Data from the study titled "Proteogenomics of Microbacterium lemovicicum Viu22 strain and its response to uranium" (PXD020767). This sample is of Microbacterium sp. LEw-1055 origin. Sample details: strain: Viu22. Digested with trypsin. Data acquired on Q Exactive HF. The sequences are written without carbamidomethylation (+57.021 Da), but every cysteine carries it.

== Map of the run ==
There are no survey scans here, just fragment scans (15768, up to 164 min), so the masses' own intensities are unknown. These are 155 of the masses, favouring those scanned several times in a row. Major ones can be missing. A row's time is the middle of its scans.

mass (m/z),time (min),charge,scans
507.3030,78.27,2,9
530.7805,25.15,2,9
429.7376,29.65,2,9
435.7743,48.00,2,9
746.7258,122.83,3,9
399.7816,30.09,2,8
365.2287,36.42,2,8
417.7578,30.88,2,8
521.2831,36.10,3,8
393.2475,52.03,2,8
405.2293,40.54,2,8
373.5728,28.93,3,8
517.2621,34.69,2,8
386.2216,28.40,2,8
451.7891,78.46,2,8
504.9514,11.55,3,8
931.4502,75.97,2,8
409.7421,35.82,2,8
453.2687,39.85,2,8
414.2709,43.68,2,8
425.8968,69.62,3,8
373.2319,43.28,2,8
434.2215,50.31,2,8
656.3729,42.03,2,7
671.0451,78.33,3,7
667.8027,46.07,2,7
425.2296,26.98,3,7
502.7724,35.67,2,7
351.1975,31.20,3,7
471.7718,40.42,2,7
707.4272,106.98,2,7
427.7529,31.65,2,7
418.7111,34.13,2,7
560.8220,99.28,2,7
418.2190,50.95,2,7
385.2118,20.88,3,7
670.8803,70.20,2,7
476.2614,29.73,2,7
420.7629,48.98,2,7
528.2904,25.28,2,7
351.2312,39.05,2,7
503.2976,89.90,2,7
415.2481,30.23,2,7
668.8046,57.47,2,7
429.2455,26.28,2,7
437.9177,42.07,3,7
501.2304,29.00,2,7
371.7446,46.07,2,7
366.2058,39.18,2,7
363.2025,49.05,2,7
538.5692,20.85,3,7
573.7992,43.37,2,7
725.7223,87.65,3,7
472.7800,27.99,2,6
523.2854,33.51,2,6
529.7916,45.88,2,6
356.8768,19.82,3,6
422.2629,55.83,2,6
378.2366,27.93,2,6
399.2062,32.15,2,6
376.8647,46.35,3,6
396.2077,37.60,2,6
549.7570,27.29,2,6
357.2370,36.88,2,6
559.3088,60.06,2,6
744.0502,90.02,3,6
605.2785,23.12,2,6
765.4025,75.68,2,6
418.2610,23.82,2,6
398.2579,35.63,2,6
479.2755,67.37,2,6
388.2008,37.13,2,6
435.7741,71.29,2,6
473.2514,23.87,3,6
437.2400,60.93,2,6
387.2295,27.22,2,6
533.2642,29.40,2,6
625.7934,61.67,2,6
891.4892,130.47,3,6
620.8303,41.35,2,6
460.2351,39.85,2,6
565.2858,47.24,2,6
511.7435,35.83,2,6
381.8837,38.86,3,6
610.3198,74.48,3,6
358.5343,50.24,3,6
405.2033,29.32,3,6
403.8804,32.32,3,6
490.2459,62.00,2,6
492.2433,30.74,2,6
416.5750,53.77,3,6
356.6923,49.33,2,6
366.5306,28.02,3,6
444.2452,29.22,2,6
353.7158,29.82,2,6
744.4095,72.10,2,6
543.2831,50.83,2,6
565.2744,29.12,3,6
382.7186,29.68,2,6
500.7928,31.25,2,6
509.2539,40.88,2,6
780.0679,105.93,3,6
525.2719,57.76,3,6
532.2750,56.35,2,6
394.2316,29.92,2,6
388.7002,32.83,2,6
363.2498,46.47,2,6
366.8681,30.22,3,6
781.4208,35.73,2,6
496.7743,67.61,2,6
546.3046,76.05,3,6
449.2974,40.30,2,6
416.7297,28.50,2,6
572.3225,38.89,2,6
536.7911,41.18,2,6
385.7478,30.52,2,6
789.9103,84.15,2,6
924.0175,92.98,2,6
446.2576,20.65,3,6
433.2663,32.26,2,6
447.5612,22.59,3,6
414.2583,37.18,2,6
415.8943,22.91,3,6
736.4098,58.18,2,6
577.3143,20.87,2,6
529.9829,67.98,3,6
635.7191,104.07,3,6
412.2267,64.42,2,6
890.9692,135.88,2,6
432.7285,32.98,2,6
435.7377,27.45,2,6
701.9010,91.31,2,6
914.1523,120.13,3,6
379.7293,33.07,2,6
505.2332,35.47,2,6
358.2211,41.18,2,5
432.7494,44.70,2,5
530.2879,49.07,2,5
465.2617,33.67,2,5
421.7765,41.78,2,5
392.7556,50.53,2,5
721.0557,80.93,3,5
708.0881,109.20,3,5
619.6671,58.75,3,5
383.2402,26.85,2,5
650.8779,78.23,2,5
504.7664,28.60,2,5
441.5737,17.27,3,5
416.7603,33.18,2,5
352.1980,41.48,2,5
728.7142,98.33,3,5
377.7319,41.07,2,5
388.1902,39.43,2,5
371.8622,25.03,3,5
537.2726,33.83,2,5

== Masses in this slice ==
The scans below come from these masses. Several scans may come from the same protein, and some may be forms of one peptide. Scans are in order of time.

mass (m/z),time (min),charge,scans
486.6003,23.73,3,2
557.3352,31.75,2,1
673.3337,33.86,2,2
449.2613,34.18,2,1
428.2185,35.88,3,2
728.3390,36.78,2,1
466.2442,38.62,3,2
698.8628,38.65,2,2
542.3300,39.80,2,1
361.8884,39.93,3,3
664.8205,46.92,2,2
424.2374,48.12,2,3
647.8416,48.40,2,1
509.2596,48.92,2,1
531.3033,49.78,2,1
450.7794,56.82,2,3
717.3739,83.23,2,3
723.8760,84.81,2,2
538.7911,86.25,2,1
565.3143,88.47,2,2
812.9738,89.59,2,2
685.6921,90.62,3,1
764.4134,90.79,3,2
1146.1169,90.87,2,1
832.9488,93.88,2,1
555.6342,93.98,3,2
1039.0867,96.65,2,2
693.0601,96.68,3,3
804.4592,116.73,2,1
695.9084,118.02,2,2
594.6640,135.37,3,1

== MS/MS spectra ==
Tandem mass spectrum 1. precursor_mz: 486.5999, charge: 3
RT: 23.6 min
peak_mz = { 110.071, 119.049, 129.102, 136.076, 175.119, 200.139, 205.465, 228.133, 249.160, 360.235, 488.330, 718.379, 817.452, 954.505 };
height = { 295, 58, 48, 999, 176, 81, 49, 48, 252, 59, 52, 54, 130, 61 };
Marked peaks:
175.119,y1
360.235,y3
488.330,y4
718.379,y6
817.452,y7
954.505,y8
249.160,a2
200.139,internal-IN-CO
228.133,internal-IN
110.071,Imm-H
136.076,Imm-Y
Proposed sequence: YINIHVDDKGKR - 0.99

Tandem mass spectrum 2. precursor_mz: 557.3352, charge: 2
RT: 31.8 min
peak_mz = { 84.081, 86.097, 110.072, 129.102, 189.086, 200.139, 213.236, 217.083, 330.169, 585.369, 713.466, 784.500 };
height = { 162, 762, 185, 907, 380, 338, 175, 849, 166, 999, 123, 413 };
Marked peaks:
585.369,y5
713.466,y6
784.500,y7
217.083,b2
330.169,b3
189.086,a2
200.139,internal-AK
84.081,Imm-K-NH3
86.097,Imm-L/I
Proposed sequence: SEIAKPVLTR - 0.90

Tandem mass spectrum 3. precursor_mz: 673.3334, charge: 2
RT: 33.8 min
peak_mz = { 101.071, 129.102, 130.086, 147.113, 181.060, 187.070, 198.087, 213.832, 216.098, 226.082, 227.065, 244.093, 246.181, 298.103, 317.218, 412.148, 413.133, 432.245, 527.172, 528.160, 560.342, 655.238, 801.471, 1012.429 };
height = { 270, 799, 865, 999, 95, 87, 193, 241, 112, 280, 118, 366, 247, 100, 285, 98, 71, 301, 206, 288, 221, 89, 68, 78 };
Marked peaks:
147.113,y1
246.181,y2
317.218,y3
432.245,y4
560.342,y5
244.093,b2
129.102,y1-H2O
130.086,y1-NH3
226.082,b2-H2O
227.065,b2-NH3
298.103,b3-NH3
412.148,b4-H2O
413.133,b4-NH3
527.172,b5-H2O
528.160,b5-NH3
655.238,b6-H2O
1012.429,b9-NH3
101.071,a1
216.098,a2
187.070,internal-DA
Proposed sequence: QDADDQLKDAVK - 0.99

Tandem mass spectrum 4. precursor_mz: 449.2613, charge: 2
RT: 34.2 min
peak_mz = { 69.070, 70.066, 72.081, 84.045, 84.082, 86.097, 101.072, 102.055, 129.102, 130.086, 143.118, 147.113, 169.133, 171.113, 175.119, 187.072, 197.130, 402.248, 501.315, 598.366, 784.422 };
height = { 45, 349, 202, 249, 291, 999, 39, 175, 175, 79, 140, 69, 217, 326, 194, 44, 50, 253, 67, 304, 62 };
Marked peaks:
175.119,y1
402.248,y4
501.315,y5
598.366,y6
784.422,y8
171.113,b2
143.118,a2
169.133,internal-PV-CO
187.072,internal-GE
197.130,internal-PV
70.066,Imm-P
72.081,Imm-V
84.045,Imm-E-H2O
86.097,Imm-L/I
102.055,Imm-E
Proposed sequence: IGEPVGVAR - 0.99

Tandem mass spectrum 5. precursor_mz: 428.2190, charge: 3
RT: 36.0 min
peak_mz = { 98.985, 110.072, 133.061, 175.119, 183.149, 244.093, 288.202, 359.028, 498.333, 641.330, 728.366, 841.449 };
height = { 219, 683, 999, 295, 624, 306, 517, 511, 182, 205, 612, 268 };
Marked peaks:
175.119,y1
288.202,y2
641.330,y5
728.366,y6
841.449,y7
244.093,b2
110.072,Imm-H
Proposed sequence: DQTPLSSHELR - 0.99

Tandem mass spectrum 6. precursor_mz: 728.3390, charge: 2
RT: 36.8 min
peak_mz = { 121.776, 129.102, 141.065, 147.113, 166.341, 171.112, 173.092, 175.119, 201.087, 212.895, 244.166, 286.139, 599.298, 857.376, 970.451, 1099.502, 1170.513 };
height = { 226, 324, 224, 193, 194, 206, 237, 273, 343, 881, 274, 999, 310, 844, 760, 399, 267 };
Marked peaks:
175.119,y1
970.451,y8
1099.502,y9
1170.513,y10
286.139,b3
599.298,b6
857.376,b8
171.112,internal-VA
173.092,internal-AE-CO
201.087,internal-AE
Proposed sequence: ADVAELEETGHER - 0.98

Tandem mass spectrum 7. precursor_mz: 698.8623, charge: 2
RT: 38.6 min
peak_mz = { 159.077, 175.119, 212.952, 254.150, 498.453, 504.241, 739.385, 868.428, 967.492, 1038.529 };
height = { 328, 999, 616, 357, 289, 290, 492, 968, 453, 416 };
Marked peaks:
175.119,y1
739.385,y6
868.428,y7
967.492,y8
1038.529,y9
159.077,b2
254.150,b3-H2O
Proposed sequence: GTLSAVEAEQHVR - 0.99

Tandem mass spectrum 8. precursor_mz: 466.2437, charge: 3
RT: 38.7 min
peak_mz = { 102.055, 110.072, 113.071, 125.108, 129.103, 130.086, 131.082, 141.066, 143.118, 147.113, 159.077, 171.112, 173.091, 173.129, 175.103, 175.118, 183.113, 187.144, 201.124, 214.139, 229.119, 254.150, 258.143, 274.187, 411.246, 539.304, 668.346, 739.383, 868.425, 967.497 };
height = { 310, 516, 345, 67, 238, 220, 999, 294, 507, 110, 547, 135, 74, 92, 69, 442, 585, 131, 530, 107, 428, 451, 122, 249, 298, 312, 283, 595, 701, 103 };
Same neutral mass as scan 7, at another charge and at about the same time. Shared peaks include scan 7's b2, y1, y6, y7 and y8.
Marked peaks:
175.118,y1
274.187,y2
411.246,y3
539.304,y4
668.346,y5
739.383,y6
868.425,y7
967.497,y8
159.077,b2
141.066,b2-H2O
254.150,b3-H2O
131.082,a2
143.118,internal-AV-CO
171.112,internal-AV
173.129,internal-LS-CO
183.113,internal-LS-H2O
201.124,internal-LS
229.119,internal-VE
258.143,internal-SAV
102.055,Imm-E
110.072,Imm-H
Proposed sequence: GTLSAVEAEQHVR - 0.99

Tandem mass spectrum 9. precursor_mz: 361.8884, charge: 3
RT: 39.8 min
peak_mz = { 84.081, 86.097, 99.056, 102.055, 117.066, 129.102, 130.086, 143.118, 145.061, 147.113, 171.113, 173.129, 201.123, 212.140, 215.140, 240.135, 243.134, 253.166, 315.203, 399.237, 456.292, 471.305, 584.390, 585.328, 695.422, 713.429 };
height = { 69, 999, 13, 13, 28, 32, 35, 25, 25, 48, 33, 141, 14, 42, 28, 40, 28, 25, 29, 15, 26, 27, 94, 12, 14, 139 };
Marked peaks:
147.113,y1
315.203,y3
471.305,y4
584.390,y5
713.429,y6
171.113,b2
129.102,y1-H2O
130.086,y1-NH3
201.123,y2-NH3
695.422,y6-H2O
240.135,b3-H2O
143.118,a2
117.066,internal-GS-CO
145.061,internal-GS
215.140,internal-IE-CO
243.134,internal-IE
399.237,internal-ELR
84.081,Imm-K-NH3
86.097,Imm-L/I
102.055,Imm-E
Proposed sequence: LGSIELRPAK - 0.99

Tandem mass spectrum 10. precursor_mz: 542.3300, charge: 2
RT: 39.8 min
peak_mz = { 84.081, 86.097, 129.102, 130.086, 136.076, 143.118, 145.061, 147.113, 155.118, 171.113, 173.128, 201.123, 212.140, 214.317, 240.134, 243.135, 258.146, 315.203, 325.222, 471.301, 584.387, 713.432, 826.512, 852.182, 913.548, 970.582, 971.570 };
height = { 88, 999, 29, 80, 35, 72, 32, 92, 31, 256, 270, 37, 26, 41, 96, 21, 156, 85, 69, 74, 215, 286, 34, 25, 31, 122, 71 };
The same neutral mass as scan 9, in a different charge state and at about the same time. Recurring here: that scan's b2, y1, y3, y4, y5 and y6.
Marked peaks:
147.113,y1
315.203,y3
471.301,y4
584.387,y5
713.432,y6
826.512,y7
913.548,y8
970.582,y9
171.113,b2
258.146,b3
129.102,y1-H2O
130.086,y1-NH3
201.123,y2-NH3
240.134,b3-H2O
143.118,a2
145.061,internal-GS
243.135,internal-IE
84.081,Imm-K-NH3
86.097,Imm-L/I
Proposed sequence: LGSIELRPAK - 0.99

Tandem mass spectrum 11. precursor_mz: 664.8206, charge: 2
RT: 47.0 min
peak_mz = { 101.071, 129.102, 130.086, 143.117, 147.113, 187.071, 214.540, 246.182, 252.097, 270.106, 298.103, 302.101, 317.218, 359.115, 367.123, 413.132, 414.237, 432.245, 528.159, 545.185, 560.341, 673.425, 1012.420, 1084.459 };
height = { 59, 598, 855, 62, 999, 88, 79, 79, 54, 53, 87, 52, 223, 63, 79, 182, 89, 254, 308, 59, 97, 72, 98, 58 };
Relative to scan 3, this peptide measures about 17.03 Da lighter. Shared peaks include scan 3's y1, y2, y3, y4 and y5.
Marked peaks:
147.113,y1
246.182,y2
317.218,y3
432.245,y4
560.341,y5
673.425,y6
298.103,b3
413.132,b4
528.159,b5
1012.420,b9
129.102,y1-H2O
130.086,y1-NH3
414.237,y4-H2O
270.106,a3
187.071,internal-DA
101.071,Imm-Q
Proposed sequence: [-17.0265]-QDADDQLKDAVK - 0.99

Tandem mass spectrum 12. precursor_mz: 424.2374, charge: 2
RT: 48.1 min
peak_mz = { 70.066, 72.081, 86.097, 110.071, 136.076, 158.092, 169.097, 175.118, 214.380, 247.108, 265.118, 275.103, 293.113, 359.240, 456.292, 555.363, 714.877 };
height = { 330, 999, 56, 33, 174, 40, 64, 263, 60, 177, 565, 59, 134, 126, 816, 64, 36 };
Marked peaks:
175.118,y1
359.240,y3
456.292,y4
555.363,y5
293.113,b2
158.092,y1-NH3
275.103,b2-H2O
265.118,a2
169.097,internal-PA
70.066,Imm-P
72.081,Imm-V
86.097,Imm-L/I
136.076,Imm-Y
Proposed sequence: EYVPALR - 0.99

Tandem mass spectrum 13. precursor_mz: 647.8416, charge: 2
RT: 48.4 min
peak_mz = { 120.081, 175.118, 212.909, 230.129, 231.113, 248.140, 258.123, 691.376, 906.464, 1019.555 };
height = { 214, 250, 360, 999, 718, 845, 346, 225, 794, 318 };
Marked peaks:
175.118,y1
691.376,y7
906.464,y9
1019.555,y10
258.123,b2-H2O
248.140,a2
120.081,Imm-F
Proposed sequence: QFITNSGTGITR - 0.90

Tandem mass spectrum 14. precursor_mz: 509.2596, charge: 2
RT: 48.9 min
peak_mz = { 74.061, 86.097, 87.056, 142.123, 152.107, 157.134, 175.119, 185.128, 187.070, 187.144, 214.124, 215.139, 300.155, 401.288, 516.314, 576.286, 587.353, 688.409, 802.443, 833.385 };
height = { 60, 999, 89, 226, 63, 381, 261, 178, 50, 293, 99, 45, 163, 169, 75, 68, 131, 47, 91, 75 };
Marked peaks:
175.119,y1
576.286,y5
833.385,y8
185.128,b2
300.155,b3
157.134,a2
187.070,internal-DA
86.097,Imm-L/I
Proposed sequence: ALDAAGASWR - 0.90

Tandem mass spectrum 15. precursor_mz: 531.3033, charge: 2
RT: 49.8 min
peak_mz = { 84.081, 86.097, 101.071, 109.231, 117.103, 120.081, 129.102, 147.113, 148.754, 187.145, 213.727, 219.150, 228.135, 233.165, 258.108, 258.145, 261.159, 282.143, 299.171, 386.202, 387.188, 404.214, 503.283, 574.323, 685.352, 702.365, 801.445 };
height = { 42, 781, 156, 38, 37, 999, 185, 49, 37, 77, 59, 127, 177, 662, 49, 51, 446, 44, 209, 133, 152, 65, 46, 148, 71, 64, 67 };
Marked peaks:
147.113,y1
404.214,y3
503.283,y4
574.323,y5
801.445,y7
261.159,b2
129.102,y1-H2O
258.145,y2-H2O
386.202,y3-H2O
387.188,y3-NH3
685.352,y6-NH3
233.165,a2
228.135,internal-VQ
258.108,internal-QE
299.171,internal-VQA
84.081,Imm-K-NH3
86.097,Imm-L/I
101.071,Imm-Q
120.081,Imm-F
Proposed sequence: LFVQAVQEK - 0.99

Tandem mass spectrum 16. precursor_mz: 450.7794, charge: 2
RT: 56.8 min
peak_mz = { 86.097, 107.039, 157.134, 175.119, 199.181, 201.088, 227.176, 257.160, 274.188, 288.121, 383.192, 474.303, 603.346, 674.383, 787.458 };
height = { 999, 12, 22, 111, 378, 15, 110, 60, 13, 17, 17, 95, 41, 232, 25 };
Marked peaks:
175.119,y1
274.188,y2
474.303,y4
603.346,y5
674.383,y6
227.176,b2
257.160,y2-NH3
199.181,a2
201.088,internal-AE
288.121,internal-AES
86.097,Imm-L/I
Proposed sequence: LLAESIVR - 0.99

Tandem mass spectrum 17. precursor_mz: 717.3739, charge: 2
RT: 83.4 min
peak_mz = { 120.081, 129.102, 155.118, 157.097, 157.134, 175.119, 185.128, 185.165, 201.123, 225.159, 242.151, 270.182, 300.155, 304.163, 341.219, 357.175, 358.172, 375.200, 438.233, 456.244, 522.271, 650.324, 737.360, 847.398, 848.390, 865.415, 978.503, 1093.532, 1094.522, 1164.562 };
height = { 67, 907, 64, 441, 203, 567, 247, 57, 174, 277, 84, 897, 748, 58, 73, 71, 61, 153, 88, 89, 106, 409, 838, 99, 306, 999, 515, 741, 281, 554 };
Marked peaks:
175.119,y1
304.163,y2
375.200,y3
522.271,y4
650.324,y6
737.360,y7
865.415,y8
978.503,y9
1093.532,y10
1164.562,y11
157.097,b2
270.182,b3
341.219,b4
456.244,b5
358.172,y3-NH3
847.398,y8-H2O
848.390,y8-NH3
438.233,b5-H2O
129.102,a2
157.134,internal-LA-CO
185.128,internal-LA
242.151,internal-IQ
300.155,internal-LAD
357.175,internal-DIQ
120.081,Imm-F
Proposed sequence: GVLADIQSGAFAER - 0.99

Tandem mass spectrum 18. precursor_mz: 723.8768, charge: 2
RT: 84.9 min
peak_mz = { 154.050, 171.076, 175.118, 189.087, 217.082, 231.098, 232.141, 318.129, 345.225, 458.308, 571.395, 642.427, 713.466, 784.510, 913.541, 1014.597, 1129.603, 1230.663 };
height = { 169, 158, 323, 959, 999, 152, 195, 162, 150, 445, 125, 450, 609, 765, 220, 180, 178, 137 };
Marked peaks:
175.118,y1
232.141,y2
345.225,y3
458.308,y4
571.395,y5
642.427,y6
713.466,y7
784.510,y8
913.541,y9
1014.597,y10
1129.603,y11
1230.663,y12
217.082,b2
318.129,b3
189.087,a2
231.098,internal-ET
Proposed sequence: SETDTEAAAILLGR - 0.99

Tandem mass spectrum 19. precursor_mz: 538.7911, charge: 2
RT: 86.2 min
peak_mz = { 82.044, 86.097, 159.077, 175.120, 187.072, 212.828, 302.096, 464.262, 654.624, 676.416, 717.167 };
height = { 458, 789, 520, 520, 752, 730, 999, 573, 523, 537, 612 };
Marked peaks:
175.120,y1
464.262,y4
676.416,y6
187.072,b2
302.096,b3
159.077,a2
86.097,Imm-L/I
Proposed sequence: DADVVLAFAR - 0.99

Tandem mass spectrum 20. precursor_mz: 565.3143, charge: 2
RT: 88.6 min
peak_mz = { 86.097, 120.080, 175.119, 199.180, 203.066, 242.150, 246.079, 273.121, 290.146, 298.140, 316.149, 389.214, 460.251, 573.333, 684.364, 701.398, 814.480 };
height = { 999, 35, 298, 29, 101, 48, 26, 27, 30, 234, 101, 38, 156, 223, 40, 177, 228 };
Marked peaks:
175.119,y1
290.146,y2
389.214,y3
460.251,y4
573.333,y5
701.398,y6
814.480,y7
203.066,b2
316.149,b3
273.121,y2-NH3
684.364,y6-NH3
298.140,b3-H2O
242.150,internal-LQ
86.097,Imm-L/I
Proposed sequence: DSILQLAVDR - 0.99

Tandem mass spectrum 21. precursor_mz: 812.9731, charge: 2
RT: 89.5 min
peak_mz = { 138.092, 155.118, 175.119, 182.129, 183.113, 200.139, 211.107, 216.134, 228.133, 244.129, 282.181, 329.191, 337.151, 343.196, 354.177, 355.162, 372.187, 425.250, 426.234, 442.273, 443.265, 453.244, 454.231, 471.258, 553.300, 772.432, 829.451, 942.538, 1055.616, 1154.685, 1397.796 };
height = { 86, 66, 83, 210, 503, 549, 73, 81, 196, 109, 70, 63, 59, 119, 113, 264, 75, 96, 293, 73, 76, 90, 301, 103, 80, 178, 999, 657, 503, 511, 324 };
Marked peaks:
175.119,y1
329.191,y3
442.273,y4
772.432,y8
829.451,y9
942.538,y10
1055.616,y11
1154.685,y12
1397.796,y15
228.133,b2
372.187,b4
471.258,b5
425.250,y4-NH3
211.107,b2-NH3
354.177,b4-H2O
355.162,b4-NH3
453.244,b5-H2O
454.231,b5-NH3
553.300,b6-NH3
200.139,a2
244.129,internal-VSG
343.196,internal-VSGV
Proposed sequence: QVSGVVLLGSAATLGPR - 0.99

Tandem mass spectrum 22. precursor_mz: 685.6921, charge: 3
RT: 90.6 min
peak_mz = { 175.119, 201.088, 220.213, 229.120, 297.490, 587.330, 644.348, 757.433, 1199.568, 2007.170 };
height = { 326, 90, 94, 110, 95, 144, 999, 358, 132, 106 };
Marked peaks:
175.119,y1
587.330,y6
644.348,y7
757.433,y8
229.120,b2
1199.568,b12
201.088,internal-EA
Proposed sequence: VEASHTGGFLAEVLGGGQAVR - 0.90

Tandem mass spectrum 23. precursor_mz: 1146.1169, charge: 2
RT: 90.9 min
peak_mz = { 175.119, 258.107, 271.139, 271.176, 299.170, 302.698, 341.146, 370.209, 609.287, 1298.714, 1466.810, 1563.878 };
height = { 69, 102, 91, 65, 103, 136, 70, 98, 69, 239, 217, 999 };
Marked peaks:
175.119,y1
1298.714,y11
1466.810,y13
1563.878,y14
299.170,b4
370.209,b5
271.176,y2-NH3
609.287,b7-H2O
258.107,internal-QE
271.139,internal-AAQ
Proposed sequence: AGVAAQETPPAPTETELLVQIR - 0.90

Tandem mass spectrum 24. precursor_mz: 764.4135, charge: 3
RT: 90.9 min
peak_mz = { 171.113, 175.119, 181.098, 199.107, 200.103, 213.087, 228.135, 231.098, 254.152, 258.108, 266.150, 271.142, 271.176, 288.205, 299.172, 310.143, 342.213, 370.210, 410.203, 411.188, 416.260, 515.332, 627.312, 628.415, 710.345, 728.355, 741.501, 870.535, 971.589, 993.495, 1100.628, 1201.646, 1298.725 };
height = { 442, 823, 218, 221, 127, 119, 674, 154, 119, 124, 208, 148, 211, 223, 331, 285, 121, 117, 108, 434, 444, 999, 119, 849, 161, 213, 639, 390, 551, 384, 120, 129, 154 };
The same neutral mass as scan 23, at another charge and at about the same time. The peaks in common include scan 23's b4, b5, y1 and y11.
Marked peaks:
175.119,y1
288.205,y2
416.260,y3
515.332,y4
628.415,y5
741.501,y6
870.535,y7
971.589,y8
1100.628,y9
1298.725,y11
228.135,b3
299.172,b4
370.210,b5
627.312,b7
728.355,b8
993.495,b11
271.176,y2-NH3
710.345,b8-H2O
342.213,a5
171.113,internal-VA
181.098,internal-TP-H2O
199.107,internal-TP
200.103,internal-AQ
213.087,internal-ET-H2O
231.098,internal-ET
258.108,internal-QE
266.150,internal-PPA
271.142,internal-AAQ
Proposed sequence: AGVAAQETPPAPTETELLVQIR - 0.99

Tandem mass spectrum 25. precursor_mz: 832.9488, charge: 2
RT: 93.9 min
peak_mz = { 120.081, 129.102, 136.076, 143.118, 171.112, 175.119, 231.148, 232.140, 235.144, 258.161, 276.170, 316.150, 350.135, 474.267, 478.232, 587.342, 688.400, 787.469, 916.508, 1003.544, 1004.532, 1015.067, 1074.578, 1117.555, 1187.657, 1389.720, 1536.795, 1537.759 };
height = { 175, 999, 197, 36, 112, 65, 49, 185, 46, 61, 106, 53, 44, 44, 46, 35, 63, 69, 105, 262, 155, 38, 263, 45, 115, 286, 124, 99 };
Marked peaks:
175.119,y1
232.140,y2
474.267,y4
587.342,y5
688.400,y6
787.469,y7
916.508,y8
1003.544,y9
1074.578,y10
1187.657,y11
1389.720,y13
1536.795,y14
276.170,b2
478.232,b4
258.161,b2-H2O
316.150,internal-SDL
350.135,internal-FSD
120.081,Imm-F
Proposed sequence: KFSDLASEVTLLEGR - 0.99

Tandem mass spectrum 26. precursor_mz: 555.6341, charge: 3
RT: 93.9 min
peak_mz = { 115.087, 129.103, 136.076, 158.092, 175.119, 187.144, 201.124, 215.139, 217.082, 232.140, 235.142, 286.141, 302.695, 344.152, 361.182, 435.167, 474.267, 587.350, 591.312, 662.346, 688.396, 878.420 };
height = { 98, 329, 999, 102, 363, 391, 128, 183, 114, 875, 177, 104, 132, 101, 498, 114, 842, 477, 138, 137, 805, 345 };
Same neutral mass as scan 25, in a different charge state and at about the same time. Recurring here: scan 25's y1, y2, y4, y5 and y6.
Marked peaks:
175.119,y1
232.140,y2
361.182,y3
474.267,y4
587.350,y5
688.396,y6
591.312,b5
662.346,b6
878.420,b8
158.092,y1-NH3
344.152,y3-NH3
187.144,internal-TL-CO
201.124,internal-VT
215.139,internal-TL
217.082,internal-SE
Proposed sequence: KFSDLASEVTLLEGR - 0.99

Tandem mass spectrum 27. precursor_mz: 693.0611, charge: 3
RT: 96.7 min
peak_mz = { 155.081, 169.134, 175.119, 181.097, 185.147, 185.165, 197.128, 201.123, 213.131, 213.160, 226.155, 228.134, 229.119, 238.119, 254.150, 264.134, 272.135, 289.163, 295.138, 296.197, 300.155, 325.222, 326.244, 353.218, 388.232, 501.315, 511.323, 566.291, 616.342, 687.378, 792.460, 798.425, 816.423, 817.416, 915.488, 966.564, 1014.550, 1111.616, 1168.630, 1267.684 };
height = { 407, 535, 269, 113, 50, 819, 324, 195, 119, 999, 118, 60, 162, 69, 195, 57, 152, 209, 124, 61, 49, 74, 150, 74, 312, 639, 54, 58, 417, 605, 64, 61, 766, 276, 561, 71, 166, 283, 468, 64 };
Marked peaks:
175.119,y1
289.163,y2
388.232,y3
501.315,y4
616.342,y5
687.378,y6
816.423,y7
915.488,y8
1014.550,y9
1111.616,y10
1168.630,y11
1267.684,y12
213.160,b2
326.244,b3
511.323,b6
966.564,b11
272.135,y2-NH3
792.460,b9-H2O
185.165,a2
155.081,internal-GP
169.134,internal-PV-CO
197.128,internal-PV
201.123,internal-TV
229.119,internal-VE
254.150,internal-VGP
296.197,internal-PVV
300.155,internal-PTT
353.218,internal-VGPV
Proposed sequence: VLIAGGPTTVGPVVEADLVNR - 0.99

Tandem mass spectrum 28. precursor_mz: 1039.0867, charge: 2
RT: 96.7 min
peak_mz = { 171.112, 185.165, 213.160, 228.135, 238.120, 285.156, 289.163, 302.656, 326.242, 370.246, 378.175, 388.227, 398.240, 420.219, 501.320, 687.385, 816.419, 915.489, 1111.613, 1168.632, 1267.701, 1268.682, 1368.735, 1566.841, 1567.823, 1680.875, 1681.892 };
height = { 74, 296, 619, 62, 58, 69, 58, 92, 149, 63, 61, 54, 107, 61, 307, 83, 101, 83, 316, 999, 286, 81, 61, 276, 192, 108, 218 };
The same neutral mass as scan 27, in a different charge state and at about the same time. Recurring here: that scan's y3, y4, y6, y7, y8, y10, y11 and y12.
Marked peaks:
289.163,y2
388.227,y3
501.320,y4
687.385,y6
816.419,y7
915.489,y8
1111.613,y10
1168.632,y11
1267.701,y12
1368.735,y13
1566.841,y15
1680.875,y17
213.160,b2
326.242,b3
185.165,a2
Proposed sequence: VLIAGGPTTVGPVVEADLVNR - 0.99

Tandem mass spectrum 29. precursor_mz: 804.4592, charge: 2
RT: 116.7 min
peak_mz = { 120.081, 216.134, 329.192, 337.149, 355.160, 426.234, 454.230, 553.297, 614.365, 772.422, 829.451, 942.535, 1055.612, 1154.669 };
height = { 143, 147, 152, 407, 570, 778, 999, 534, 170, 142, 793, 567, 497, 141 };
Compared with scan 21, the neutral mass is about 17.03 Da lighter. The peaks in common include that scan's y3, y8, y9, y10, y11 and y12. Shifted by that mass: scan 21's b4 to 355.160, b5 to 454.230.
Marked peaks:
329.192,y3
614.365,y6
772.422,y8
829.451,y9
942.535,y10
1055.612,y11
1154.669,y12
355.160,b4
454.230,b5
553.297,b6
337.149,b4-H2O
426.234,a5
Proposed sequence: [-17.0265]-QVSGVVLLGSAATLGPR - 0.99

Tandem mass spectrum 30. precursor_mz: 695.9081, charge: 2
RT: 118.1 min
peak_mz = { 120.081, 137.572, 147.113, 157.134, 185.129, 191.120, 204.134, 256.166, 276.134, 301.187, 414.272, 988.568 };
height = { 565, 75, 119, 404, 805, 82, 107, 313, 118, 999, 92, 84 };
Marked peaks:
147.113,y1
204.134,y2
301.187,y3
414.272,y4
185.129,b2
256.166,b3
157.134,a2
276.134,internal-AFG
120.081,Imm-F
Proposed sequence: IAAFGAFVSLLPGK - 0.99

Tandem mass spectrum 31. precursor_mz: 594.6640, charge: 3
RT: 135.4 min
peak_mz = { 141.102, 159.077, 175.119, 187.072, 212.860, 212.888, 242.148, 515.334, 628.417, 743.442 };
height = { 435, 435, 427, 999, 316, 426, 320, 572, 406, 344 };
Marked peaks:
175.119,y1
515.334,y5
628.417,y6
743.442,y7
187.072,b2
159.077,a2
Proposed sequence: DAATSGIPAALADLGALVR - 0.90

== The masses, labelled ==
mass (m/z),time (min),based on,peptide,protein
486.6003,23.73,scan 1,YINIHVDDKGKR,-
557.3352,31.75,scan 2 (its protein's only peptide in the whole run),SEIAKPVLTR,Uroporphyrinogen-III synthase (A0A2T7WXM6) (rests on one peptide)
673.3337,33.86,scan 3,QDADDQLKDAVK,-
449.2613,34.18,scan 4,IGEPVGVAR,-
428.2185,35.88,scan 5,DQTPLSSHELR,-
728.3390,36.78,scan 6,ADVAELEETGHER,-
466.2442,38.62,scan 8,GTLSAVEAEQHVR,-
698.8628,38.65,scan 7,GTLSAVEAEQHVR,-
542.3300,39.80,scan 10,LGSIELRPAK,-
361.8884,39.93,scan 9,LGSIELRPAK,-
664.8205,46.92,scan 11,[-17.0265]-QDADDQLKDAVK,-
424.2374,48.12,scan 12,EYVPALR,-
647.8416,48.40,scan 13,QFITNSGTGITR,-
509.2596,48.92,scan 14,ALDAAGASWR,-
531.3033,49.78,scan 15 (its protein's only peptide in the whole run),LFVQAVQEK,Phosphotransferase (A0A147EYZ5) (rests on one peptide)
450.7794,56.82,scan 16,LLAESIVR,-
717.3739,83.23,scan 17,GVLADIQSGAFAER,-
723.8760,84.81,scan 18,SETDTEAAAILLGR,-
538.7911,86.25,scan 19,DADVVLAFAR,-
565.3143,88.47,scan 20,DSILQLAVDR,-
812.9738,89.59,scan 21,QVSGVVLLGSAATLGPR,-
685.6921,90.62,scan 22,VEASHTGGFLAEVLGGGQAVR,-
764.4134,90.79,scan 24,AGVAAQETPPAPTETELLVQIR,-
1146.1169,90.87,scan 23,AGVAAQETPPAPTETELLVQIR,-
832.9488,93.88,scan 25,KFSDLASEVTLLEGR,-
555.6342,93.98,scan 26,KFSDLASEVTLLEGR,-
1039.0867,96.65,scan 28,VLIAGGPTTVGPVVEADLVNR,-
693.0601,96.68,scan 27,VLIAGGPTTVGPVVEADLVNR,-
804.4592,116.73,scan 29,[-17.0265]-QVSGVVLLGSAATLGPR,-
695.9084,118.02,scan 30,IAAFGAFVSLLPGK,-
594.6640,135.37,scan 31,DAATSGIPAALADLGALVR,-